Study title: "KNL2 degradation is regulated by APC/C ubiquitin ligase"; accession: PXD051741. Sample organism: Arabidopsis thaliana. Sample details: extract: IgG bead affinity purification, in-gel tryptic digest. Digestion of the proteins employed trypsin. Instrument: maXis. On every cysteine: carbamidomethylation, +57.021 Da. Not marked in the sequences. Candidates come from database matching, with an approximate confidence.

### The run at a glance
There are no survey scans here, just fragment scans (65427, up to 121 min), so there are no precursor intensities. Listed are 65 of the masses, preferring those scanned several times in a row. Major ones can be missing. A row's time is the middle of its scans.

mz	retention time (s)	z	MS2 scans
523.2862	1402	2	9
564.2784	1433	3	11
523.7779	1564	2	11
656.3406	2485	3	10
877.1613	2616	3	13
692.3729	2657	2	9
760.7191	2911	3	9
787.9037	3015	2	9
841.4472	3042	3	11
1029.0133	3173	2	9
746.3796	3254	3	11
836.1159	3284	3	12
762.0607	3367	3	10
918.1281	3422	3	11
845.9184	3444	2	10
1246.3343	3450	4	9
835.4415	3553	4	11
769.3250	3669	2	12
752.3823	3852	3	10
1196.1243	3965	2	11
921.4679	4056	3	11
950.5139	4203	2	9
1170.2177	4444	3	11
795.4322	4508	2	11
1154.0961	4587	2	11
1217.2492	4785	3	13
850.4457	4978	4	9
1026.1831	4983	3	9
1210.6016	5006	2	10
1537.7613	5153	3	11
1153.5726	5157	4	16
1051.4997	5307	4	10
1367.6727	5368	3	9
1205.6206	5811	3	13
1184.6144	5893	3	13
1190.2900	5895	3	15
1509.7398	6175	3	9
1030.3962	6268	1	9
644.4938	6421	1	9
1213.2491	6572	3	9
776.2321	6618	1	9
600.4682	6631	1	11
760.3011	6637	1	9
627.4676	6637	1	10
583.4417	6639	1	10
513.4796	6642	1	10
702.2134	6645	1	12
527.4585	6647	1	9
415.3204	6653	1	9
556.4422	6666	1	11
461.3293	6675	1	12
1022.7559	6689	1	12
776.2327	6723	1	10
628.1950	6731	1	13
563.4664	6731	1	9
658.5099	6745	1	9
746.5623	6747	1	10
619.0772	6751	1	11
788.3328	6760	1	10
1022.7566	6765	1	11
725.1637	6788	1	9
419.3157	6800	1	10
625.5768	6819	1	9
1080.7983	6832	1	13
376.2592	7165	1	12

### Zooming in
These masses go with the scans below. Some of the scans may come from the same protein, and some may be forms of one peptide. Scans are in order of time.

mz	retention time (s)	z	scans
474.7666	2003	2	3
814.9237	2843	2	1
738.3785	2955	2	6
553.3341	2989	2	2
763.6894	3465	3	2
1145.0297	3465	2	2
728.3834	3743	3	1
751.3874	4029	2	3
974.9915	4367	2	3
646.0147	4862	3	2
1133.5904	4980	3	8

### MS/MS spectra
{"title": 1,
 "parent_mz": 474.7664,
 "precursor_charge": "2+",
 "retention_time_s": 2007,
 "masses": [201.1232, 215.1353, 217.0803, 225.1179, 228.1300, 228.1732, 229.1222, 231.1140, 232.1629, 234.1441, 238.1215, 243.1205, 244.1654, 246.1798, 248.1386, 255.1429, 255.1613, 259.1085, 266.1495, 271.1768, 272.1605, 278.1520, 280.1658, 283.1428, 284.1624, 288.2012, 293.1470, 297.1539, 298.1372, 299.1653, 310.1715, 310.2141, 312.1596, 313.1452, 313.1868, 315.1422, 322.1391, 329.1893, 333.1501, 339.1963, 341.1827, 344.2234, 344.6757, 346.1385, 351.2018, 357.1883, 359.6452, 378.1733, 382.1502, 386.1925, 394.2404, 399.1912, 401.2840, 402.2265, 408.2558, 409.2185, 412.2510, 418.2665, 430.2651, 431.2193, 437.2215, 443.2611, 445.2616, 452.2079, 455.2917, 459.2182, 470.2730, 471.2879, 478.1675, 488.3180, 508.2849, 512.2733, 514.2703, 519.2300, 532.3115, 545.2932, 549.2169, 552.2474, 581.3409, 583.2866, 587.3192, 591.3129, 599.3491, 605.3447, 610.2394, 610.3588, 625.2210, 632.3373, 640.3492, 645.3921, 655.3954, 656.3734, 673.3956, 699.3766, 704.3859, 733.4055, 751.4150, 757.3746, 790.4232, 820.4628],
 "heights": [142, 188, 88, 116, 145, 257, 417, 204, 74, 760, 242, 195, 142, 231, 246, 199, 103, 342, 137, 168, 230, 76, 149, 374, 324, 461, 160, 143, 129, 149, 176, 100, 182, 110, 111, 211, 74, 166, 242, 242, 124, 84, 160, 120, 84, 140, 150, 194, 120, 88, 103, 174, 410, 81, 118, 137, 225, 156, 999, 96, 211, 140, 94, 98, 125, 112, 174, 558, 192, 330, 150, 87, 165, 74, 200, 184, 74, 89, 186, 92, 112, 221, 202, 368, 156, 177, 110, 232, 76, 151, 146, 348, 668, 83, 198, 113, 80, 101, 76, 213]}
Candidates: {"QFGQSLLR": "98%"}
From: Chaperone protein ClpB4, mitochondrial (CLPB4, Q8VYJ7)
Matched peaks: 248.1386 (a2), 259.1085 (b2-NH3), 271.1768 (y2-NH3), 288.2012 (y2), 315.1422 (b3-H2O), 333.1501 (b3), 401.2840 (y3), 471.2879 (y4-NH3), 488.3180 (y4), 599.3491 (y5-NH3), 656.3734 (y6-NH3), 673.3956 (y6), 820.4628 (y7)

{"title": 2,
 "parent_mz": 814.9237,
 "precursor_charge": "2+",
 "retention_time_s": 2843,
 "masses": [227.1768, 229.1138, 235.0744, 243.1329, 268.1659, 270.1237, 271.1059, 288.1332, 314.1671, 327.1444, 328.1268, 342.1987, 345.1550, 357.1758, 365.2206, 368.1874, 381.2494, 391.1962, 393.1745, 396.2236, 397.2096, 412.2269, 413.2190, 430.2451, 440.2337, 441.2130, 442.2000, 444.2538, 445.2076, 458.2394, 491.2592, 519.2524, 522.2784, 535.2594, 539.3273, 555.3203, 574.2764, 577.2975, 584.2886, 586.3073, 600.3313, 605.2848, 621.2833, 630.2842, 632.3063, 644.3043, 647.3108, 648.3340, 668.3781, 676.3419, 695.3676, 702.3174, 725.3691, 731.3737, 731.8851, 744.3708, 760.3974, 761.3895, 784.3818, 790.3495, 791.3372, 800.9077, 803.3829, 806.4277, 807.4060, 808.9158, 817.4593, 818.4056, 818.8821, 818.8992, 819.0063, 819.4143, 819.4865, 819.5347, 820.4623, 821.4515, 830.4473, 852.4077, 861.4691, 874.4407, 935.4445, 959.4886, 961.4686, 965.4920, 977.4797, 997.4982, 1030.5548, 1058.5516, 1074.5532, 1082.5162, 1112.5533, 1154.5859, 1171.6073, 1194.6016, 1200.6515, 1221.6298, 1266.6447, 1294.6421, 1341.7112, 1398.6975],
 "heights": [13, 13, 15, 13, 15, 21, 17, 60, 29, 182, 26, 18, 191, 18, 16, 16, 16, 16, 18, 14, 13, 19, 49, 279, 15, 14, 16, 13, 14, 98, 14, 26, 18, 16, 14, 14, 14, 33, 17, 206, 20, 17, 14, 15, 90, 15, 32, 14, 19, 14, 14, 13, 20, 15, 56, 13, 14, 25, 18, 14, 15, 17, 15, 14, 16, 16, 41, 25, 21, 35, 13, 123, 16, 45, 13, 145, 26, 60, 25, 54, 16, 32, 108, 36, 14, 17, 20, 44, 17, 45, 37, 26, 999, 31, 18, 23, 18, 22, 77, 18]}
Candidates: {"WTGIPLSNLQQSER": "99%"}
From: Chaperone protein ClpB4, mitochondrial (CLPB4, Q8VYJ7)
Matched peaks: 268.1659 (int. GIP), 270.1237 (b2-H2O), 288.1332 (b2), 327.1444 (b3-H2O), 345.1550 (b3), 381.2494 (int. GIPL), 391.1962 (y3), 430.2451 (a4), 440.2337 (b4-H2O), 458.2394 (b4), 519.2524 (y4), 577.2975 (y10-H2O^2+), 586.3073 (y10^2+), 630.2842 (y5-NH3), 647.3108 (y5), 668.3781 (b6), 760.3974 (y6), 874.4407 (y7), 961.4686 (y8), 1074.5532 (y9), 1154.5859 (y10-NH3), 1171.6073 (y10), 1221.6298 (b11-NH3), 1341.7112 (y12)

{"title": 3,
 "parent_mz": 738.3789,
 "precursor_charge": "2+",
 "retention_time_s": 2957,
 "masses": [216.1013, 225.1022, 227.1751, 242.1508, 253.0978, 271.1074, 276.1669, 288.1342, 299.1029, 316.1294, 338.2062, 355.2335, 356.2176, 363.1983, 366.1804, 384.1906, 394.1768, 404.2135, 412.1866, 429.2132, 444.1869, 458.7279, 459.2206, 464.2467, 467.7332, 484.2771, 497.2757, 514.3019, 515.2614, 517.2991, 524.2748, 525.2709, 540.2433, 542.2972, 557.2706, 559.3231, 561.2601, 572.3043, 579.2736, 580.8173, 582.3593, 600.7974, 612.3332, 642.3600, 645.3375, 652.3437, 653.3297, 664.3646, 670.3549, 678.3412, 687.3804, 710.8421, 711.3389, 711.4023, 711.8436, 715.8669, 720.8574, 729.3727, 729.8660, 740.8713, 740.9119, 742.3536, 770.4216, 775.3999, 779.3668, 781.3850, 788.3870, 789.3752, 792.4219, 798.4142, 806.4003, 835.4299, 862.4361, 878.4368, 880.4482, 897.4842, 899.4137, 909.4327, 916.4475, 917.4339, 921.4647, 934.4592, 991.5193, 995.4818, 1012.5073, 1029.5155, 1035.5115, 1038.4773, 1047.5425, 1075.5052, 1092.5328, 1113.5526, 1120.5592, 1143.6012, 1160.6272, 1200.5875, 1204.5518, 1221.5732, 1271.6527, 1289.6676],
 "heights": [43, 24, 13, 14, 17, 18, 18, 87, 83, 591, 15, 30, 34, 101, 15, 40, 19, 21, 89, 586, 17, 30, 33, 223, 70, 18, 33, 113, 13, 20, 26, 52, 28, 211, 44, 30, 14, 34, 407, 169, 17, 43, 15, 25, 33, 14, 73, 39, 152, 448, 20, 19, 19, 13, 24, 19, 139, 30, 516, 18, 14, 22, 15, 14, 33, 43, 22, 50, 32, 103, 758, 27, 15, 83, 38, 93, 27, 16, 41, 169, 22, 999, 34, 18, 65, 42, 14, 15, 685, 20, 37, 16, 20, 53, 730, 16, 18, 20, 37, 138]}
Candidates: {"WELLQQVDTSTR": "99%"}
From: Keratin, type II cytoskeletal 1 (KRT1, P04264, Homo sapiens) (or a close relative), a common contaminant
Matched peaks: 227.1751 (int. LL), 242.1508 (int. LQ), 276.1669 (y2), 288.1342 (a2), 316.1294 (b2), 338.2062 (int. ELL-H2O), 355.2335 (int. LLQ), 356.2176 (int. ELL), 363.1983 (y3), 429.2132 (b3), 458.7279 (y8-H2O^2+), 459.2206 (y8-NH3^2+), 464.2467 (y4), 467.7332 (y8^2+), 484.2771 (int. ELLQ), 514.3019 (a4), 524.2748 (y9^2+), 542.2972 (b4), 561.2601 (y5-H2O), 572.3043 (y10-NH3^2+), 579.2736 (y5), 580.8173 (y10^2+), 642.3600 (a5), 645.3375 (y11^2+), 652.3437 (b5-H2O), 653.3297 (b5-NH3), 670.3549 (b5), 678.3412 (y6), 729.3727 (parent-H2O^2+), 729.8660 (parent-NH3^2+), 770.4216 (a6), 781.3850 (b6-NH3), 788.3870 (y7-H2O), 789.3752 (y7-NH3), 798.4142 (b6), 806.4003 (y7), 880.4482 (b7-NH3), 897.4842 (b7), 916.4475 (y8-H2O), 917.4339 (y8-NH3), 934.4592 (y8), 995.4818 (b8-NH3), 1012.5073 (b8), 1047.5425 (y9), 1113.5526 (b9), 1143.6012 (y10-NH3), 1160.6272 (y10), 1200.5875 (b10), 1271.6527 (y11-H2O), 1289.6676 (y11)

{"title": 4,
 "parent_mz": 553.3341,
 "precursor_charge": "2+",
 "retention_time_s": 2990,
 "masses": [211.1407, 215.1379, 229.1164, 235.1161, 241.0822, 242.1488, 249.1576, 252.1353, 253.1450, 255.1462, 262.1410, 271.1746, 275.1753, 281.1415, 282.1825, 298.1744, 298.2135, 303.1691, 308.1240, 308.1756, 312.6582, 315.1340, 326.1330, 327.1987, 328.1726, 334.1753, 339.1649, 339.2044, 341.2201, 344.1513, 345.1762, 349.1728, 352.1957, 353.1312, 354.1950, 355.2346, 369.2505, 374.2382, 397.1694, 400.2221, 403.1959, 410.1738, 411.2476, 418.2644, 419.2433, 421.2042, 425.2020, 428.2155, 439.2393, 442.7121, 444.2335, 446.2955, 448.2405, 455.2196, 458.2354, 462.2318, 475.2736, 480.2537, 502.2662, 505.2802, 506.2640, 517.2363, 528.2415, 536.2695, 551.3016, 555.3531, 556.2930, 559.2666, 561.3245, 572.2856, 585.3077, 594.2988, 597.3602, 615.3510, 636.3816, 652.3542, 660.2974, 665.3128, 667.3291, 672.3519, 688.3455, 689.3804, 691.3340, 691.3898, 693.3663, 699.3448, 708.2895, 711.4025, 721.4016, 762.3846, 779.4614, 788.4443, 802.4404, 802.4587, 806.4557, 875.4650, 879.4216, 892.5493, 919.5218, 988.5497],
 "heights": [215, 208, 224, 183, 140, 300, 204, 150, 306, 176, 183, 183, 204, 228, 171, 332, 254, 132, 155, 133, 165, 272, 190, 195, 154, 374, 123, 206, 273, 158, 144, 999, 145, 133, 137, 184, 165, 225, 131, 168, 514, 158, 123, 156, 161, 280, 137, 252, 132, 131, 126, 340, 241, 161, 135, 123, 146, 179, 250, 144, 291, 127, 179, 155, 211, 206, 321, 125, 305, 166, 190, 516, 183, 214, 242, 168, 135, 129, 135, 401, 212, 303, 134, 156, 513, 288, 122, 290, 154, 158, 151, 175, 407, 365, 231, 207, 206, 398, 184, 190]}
Candidates: {"NVLGYISVIK": "90%"}
From: AP-3 complex subunit delta (DELTA-ADR, Q9C744)
Matched peaks: 327.1987 (b3), 446.2955 (y4), 779.4614 (y7), 892.5493 (y8)

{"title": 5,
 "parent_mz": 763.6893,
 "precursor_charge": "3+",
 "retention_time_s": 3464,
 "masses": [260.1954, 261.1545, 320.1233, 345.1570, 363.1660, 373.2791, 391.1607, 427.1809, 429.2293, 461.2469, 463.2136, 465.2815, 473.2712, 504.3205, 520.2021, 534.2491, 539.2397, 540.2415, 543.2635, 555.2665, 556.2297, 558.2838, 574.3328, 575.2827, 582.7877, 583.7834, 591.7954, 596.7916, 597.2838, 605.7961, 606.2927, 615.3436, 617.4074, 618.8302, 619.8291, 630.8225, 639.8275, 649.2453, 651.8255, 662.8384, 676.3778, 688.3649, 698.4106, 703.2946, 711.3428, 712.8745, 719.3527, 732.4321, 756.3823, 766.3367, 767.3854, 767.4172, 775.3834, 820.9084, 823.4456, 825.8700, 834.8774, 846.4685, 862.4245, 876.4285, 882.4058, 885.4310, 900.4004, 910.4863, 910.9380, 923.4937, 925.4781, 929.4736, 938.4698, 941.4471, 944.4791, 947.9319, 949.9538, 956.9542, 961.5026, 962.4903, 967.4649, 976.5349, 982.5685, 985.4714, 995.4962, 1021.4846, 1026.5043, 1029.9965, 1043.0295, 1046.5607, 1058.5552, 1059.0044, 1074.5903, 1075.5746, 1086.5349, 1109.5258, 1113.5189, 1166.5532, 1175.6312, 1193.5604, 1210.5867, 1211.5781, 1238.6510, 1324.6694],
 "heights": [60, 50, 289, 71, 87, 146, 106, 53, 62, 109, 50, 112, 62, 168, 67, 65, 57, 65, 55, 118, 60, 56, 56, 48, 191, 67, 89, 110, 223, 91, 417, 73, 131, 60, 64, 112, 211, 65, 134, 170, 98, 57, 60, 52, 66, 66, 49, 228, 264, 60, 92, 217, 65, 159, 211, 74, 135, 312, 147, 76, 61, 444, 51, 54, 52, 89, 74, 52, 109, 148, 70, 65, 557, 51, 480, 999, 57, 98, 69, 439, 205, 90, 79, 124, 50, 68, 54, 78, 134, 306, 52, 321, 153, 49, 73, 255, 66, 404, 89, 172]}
Candidates: {"GDFAEEDTVLVDVDHLASDNK": "99%"}
From: Chaperone protein ClpB4, mitochondrial (CLPB4, Q8VYJ7)
Matched peaks: 261.1545 (y2), 320.1233 (b3), 363.1660 (a4), 391.1607 (b4), 463.2136 (y4), 520.2021 (b5), 534.2491 (y5), 649.2453 (b6), 712.8745 (y13^2+), 820.9084 (y15^2+), 876.4285 (y16-H2O^2+), 885.4310 (y16^2+), 941.4471 (y17-NH3^2+), 949.9538 (y17^2+), 985.4714 (y18^2+), 1059.0044 (y19^2+), 1113.5189 (y10)

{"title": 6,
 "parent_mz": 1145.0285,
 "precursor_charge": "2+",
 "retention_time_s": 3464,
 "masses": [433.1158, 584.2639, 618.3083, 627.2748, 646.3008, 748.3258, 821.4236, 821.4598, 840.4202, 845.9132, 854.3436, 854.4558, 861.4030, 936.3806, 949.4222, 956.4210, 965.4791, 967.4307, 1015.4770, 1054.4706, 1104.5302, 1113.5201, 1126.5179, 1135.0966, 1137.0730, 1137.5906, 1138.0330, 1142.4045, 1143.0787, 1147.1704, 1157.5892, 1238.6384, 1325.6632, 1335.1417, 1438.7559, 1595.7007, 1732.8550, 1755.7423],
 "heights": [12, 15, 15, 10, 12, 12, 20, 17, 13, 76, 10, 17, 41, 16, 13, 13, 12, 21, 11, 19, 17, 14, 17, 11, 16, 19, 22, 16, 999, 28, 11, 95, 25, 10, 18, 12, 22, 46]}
Candidates: {"GDFAEEDTVLVDVDHLASDNK": "60%"}
From: Chaperone protein ClpB4, mitochondrial (CLPB4, Q8VYJ7), if the peptide is right
Matched peaks: 1113.5201 (y10), 1325.6632 (y12)

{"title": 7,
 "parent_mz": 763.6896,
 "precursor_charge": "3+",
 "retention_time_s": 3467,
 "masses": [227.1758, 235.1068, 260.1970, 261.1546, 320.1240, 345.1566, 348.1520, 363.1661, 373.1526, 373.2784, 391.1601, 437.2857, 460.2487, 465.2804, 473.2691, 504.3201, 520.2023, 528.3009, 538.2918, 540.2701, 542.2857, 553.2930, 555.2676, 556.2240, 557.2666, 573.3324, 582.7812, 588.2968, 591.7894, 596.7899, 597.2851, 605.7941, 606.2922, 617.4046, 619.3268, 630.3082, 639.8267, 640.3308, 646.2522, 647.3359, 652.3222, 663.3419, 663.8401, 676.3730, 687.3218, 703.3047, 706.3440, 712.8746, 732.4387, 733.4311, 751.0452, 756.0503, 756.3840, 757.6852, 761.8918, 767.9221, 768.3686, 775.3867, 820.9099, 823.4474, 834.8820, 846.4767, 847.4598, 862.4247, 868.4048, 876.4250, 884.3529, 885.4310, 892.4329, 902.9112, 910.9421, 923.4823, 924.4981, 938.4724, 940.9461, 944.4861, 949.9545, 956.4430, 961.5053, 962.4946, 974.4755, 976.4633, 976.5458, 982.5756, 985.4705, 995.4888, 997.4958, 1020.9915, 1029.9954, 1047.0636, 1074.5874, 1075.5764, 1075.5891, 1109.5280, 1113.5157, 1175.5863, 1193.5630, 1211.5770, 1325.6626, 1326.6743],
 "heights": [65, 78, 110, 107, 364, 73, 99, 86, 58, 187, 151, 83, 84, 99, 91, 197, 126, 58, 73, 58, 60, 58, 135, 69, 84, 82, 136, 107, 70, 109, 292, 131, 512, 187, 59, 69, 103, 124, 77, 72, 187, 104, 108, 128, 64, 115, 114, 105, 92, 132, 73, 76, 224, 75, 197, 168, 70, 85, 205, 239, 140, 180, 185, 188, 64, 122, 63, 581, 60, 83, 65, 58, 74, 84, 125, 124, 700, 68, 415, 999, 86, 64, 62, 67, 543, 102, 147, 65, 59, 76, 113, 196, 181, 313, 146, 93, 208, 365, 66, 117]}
Same precursor as scan 5 and at about the same time. Recurring here: scan 5's b5, y2, y10, y13^2+, y15^2+, y16^2+, y17^2+ and y18^2+.
Candidates: {"GDFAEEDTVLVDVDHLASDNK": "90%"}
From: Chaperone protein ClpB4, mitochondrial (CLPB4, Q8VYJ7)
Matched peaks: 261.1546 (y2), 320.1240 (b3), 363.1661 (a4), 373.1526 (b4-H2O), 391.1601 (b4), 520.2023 (b5), 557.2666 (y10^2+), 630.3082 (y6-NH3), 647.3359 (y6), 663.3419 (y12^2+), 663.8401 (y12^2+ M+1), 706.3440 (y19^3+), 712.8746 (y13^2+), 757.6852 (parent-H2O^3+), 820.9099 (y15^2+), 876.4250 (y16-H2O^2+), 885.4310 (y16^2+), 940.9461 (y17-H2O^2+), 949.9545 (y17^2+), 976.4633 (y18-H2O^2+), 985.4705 (y18^2+), 1113.5157 (y10), 1325.6626 (y12)

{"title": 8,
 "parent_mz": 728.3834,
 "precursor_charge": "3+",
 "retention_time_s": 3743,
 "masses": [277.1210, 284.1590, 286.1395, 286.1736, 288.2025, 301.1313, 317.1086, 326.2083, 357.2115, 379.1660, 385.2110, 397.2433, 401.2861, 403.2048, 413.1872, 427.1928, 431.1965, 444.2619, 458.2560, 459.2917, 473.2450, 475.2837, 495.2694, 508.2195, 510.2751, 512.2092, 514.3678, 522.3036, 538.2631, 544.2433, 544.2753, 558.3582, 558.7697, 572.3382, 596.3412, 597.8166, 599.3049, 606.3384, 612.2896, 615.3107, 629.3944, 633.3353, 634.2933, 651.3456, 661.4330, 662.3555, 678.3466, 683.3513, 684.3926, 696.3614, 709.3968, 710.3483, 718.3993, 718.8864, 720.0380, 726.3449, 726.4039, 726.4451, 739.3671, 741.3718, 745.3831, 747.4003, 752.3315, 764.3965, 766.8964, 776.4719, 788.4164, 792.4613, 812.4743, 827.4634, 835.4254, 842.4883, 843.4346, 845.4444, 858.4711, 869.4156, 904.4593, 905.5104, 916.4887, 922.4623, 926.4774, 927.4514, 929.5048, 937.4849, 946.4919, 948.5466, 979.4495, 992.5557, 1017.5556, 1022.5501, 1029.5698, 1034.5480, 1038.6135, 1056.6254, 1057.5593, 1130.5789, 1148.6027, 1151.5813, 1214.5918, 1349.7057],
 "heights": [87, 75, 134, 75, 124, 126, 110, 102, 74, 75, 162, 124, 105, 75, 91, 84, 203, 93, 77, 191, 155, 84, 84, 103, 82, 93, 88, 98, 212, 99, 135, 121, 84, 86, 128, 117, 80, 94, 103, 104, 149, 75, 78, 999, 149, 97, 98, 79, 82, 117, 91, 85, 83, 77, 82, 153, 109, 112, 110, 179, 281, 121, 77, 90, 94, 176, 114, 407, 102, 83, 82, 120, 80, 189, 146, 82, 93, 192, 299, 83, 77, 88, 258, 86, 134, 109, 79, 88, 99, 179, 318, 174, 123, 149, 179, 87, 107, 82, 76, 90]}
Candidates: {"HAESLIPSSLNEEDFLLLR": "99%"}
From: Nodulin homeobox (NDX, F4JI44)
Matched peaks: 288.2025 (y2), 401.2861 (y3), 514.3678 (y4), 538.2631 (b5), 633.3353 (b6-H2O), 651.3456 (b6), 661.4330 (y5), 766.8964 (y13^2+), 776.4719 (y6), 835.4254 (b8), 904.4593 (b9-H2O), 905.5104 (y7), 922.4623 (b9), 1017.5556 (b10-H2O), 1034.5480 (y8), 1130.5789 (y9-H2O), 1148.6027 (y9)

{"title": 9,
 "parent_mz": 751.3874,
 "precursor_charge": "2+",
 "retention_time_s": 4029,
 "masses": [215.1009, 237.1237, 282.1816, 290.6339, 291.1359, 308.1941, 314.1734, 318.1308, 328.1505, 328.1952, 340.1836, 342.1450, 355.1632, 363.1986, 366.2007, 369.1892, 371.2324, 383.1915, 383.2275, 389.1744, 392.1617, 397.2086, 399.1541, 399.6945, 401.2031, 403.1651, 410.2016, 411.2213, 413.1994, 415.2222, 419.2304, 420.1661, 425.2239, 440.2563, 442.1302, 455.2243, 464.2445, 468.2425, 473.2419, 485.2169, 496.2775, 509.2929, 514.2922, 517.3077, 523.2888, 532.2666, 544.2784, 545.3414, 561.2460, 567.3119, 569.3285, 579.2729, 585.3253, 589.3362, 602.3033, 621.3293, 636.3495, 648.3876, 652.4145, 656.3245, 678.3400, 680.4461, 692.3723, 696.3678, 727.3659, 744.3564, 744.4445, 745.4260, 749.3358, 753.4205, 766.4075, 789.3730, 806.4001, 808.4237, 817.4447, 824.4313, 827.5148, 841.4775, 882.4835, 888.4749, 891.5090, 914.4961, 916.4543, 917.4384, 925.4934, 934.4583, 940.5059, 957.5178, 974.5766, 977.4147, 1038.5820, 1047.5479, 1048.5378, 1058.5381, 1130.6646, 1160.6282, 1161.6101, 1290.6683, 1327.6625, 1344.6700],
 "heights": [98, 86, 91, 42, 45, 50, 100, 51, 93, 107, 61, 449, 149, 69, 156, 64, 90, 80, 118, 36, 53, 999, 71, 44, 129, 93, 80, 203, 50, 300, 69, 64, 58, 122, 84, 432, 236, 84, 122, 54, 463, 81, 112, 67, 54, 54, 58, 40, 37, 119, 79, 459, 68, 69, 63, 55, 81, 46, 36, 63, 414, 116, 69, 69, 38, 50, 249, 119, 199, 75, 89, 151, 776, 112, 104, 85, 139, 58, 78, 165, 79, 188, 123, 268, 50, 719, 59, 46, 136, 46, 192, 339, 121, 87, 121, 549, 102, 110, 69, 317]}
Relative to scan 3, this peptide measures about 26.02 Da heavier. The peaks in common include that scan's y3, y4, y5, y6, y7, y8, y9 and y10. Shifted by that mass: scan 3's b2 to 342.1450, b3 to 455.2243, b5 to 696.3678, b6 to 824.4313.
Candidates: {"(+26.02)-WELLQQVDTSTR": "90%"}
From: Keratin, type II cytoskeletal 1 (KRT1, P04264, Homo sapiens) (or a close relative), a common contaminant
Matched peaks: 342.1450 (b2), 363.1986 (y3), 455.2243 (b3), 464.2445 (y4), 579.2729 (y5), 678.3400 (y6), 696.3678 (b5), 789.3730 (y7-NH3), 806.4001 (y7), 824.4313 (b6), 916.4543 (y8-H2O), 917.4384 (y8-NH3), 934.4583 (y8), 1047.5479 (y9), 1160.6282 (y10), 1327.6625 (b11)

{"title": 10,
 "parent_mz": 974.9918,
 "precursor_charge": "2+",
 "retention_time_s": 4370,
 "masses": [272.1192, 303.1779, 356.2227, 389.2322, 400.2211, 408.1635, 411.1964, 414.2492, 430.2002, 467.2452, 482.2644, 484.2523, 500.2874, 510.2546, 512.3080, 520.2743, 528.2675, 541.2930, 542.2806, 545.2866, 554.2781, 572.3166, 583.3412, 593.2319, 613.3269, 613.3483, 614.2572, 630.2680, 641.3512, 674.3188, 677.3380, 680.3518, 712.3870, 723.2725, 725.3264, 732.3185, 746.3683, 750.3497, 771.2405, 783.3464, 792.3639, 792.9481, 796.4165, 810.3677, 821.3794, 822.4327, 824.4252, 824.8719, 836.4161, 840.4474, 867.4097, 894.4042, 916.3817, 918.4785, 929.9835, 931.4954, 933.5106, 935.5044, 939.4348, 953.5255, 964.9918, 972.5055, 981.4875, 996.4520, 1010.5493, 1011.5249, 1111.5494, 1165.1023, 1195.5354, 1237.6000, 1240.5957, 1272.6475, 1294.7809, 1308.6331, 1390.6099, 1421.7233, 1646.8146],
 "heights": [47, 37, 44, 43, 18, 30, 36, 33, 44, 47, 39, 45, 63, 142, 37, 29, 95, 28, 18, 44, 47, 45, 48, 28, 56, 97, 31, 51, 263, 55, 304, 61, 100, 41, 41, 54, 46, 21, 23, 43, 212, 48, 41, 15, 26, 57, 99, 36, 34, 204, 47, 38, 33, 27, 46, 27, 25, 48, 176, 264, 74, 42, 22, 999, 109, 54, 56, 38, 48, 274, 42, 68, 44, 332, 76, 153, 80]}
Candidates: {"EAVDLLAQLGFDPNYGAR": "99%"}
From: Chaperone protein ClpB4, mitochondrial (CLPB4, Q8VYJ7)
Matched peaks: 303.1779 (y3), 510.2546 (b5-H2O), 528.2675 (b5), 641.3512 (b6), 677.3380 (y6), 712.3870 (b7), 792.3639 (y7), 822.4327 (b8-H2O), 840.4474 (b8), 939.4348 (y8), 953.5255 (b9), 996.4520 (y9), 1010.5493 (b10), 1237.6000 (y11), 1272.6475 (b12), 1308.6331 (y12), 1421.7233 (y13), 1646.8146 (b15)

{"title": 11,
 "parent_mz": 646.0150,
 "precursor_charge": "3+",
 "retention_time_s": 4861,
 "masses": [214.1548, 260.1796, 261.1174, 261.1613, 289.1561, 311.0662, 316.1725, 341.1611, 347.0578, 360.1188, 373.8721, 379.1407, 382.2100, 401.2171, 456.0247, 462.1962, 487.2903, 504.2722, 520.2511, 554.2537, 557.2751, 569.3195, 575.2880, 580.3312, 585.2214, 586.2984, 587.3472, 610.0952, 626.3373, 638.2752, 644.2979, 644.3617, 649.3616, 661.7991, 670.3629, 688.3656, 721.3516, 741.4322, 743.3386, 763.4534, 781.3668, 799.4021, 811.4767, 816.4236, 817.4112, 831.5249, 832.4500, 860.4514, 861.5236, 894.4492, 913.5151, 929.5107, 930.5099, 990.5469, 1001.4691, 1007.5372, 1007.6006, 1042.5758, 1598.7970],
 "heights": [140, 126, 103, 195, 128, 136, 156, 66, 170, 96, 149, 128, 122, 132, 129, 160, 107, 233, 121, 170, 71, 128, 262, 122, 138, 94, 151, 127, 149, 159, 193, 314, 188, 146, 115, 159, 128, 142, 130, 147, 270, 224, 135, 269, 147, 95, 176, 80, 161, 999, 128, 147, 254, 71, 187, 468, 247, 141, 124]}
Candidates: {"AHPDVFNILLQLLDDGR": "99%"}
From: Chaperone protein ClpB4, mitochondrial (CLPB4, Q8VYJ7)
Matched peaks: 462.1962 (y4), 504.2722 (b9^2+), 520.2511 (b5), 557.2751 (y5-H2O), 575.2880 (y5), 670.3629 (y6-H2O), 688.3656 (y6), 781.3668 (b7), 799.4021 (y7-NH3), 816.4236 (y7), 894.4492 (b8), 929.5107 (y8), 1007.5372 (b9)

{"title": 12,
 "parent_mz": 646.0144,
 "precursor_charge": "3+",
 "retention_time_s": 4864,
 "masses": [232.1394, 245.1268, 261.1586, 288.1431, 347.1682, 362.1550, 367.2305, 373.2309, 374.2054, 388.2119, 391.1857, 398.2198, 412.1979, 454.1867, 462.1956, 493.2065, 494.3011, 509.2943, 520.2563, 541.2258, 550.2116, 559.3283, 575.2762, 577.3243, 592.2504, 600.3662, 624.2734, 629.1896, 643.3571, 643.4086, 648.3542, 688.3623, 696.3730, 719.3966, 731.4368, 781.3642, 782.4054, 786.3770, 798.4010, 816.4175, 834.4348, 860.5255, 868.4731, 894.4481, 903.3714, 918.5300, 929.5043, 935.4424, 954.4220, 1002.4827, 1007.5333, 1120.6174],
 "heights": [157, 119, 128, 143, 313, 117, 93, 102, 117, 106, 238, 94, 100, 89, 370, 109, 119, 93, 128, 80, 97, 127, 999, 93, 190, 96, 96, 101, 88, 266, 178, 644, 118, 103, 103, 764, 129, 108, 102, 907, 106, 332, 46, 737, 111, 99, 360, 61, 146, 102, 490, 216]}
The same precursor as scan 11 and at about the same time. Shared peaks include scan 11's b7, b8, b9, y4, y5, y6, y7 and y8.
Candidates: {"AHPDVFNILLQLLDDGR": "99%"}
From: Chaperone protein ClpB4, mitochondrial (CLPB4, Q8VYJ7)
Matched peaks: 232.1394 (y2), 288.1431 (y5^2+), 347.1682 (y3), 391.1857 (b7^2+), 462.1956 (y4), 520.2563 (b5), 575.2762 (y5), 688.3623 (y6), 781.3642 (b7), 816.4175 (y7), 894.4481 (b8), 929.5043 (y8), 1007.5333 (b9), 1120.6174 (b10)

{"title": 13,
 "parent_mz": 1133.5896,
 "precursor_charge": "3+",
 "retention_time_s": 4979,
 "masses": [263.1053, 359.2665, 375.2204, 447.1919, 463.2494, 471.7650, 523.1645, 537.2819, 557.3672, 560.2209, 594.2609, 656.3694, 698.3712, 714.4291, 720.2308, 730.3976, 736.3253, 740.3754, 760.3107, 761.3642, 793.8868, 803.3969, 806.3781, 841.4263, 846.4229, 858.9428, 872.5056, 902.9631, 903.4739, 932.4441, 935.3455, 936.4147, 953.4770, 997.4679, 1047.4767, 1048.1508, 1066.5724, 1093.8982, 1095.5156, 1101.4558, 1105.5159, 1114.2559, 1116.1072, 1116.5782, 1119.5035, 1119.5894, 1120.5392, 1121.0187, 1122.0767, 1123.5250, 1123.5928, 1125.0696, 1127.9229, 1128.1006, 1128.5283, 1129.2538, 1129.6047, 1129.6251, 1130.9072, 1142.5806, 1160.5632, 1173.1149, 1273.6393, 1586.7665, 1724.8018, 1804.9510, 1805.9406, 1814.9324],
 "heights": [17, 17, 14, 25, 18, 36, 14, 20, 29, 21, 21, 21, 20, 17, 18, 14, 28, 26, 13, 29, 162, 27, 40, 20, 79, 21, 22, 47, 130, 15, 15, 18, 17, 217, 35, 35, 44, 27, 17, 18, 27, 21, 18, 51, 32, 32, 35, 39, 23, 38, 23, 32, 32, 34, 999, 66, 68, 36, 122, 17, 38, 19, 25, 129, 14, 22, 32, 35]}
Candidates: none found

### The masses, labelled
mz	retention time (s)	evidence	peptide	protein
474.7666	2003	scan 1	QFGQSLLR	CLPB4
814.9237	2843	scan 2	WTGIPLSNLQQSER	CLPB4
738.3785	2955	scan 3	WELLQQVDTSTR	KRT1 of Homo sapiens (or a close relative), a contaminant
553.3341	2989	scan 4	NVLGYISVIK	DELTA-ADR
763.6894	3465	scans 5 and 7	GDFAEEDTVLVDVDHLASDNK	CLPB4
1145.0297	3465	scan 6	GDFAEEDTVLVDVDHLASDNK (uncertain)	CLPB4, if the peptide is right
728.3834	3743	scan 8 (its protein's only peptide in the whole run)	HAESLIPSSLNEEDFLLLR	NDX (rests on one peptide)
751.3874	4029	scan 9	(+26.02)-WELLQQVDTSTR	KRT1 of Homo sapiens (or a close relative), a contaminant
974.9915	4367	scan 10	EAVDLLAQLGFDPNYGAR	CLPB4
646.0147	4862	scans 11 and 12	AHPDVFNILLQLLDDGR	CLPB4
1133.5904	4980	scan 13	unknown	-

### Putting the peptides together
- Scans 1, 2, 5, 7, 10, 11 and 12: 5 peptides of Chaperone protein ClpB4, mitochondrial (CLPB4, Q8VYJ7). These scans cover residues 606-613, 628-641, 767-783, 889-906 and 927-947 of its 964 residues. Scan 6 may belong here too.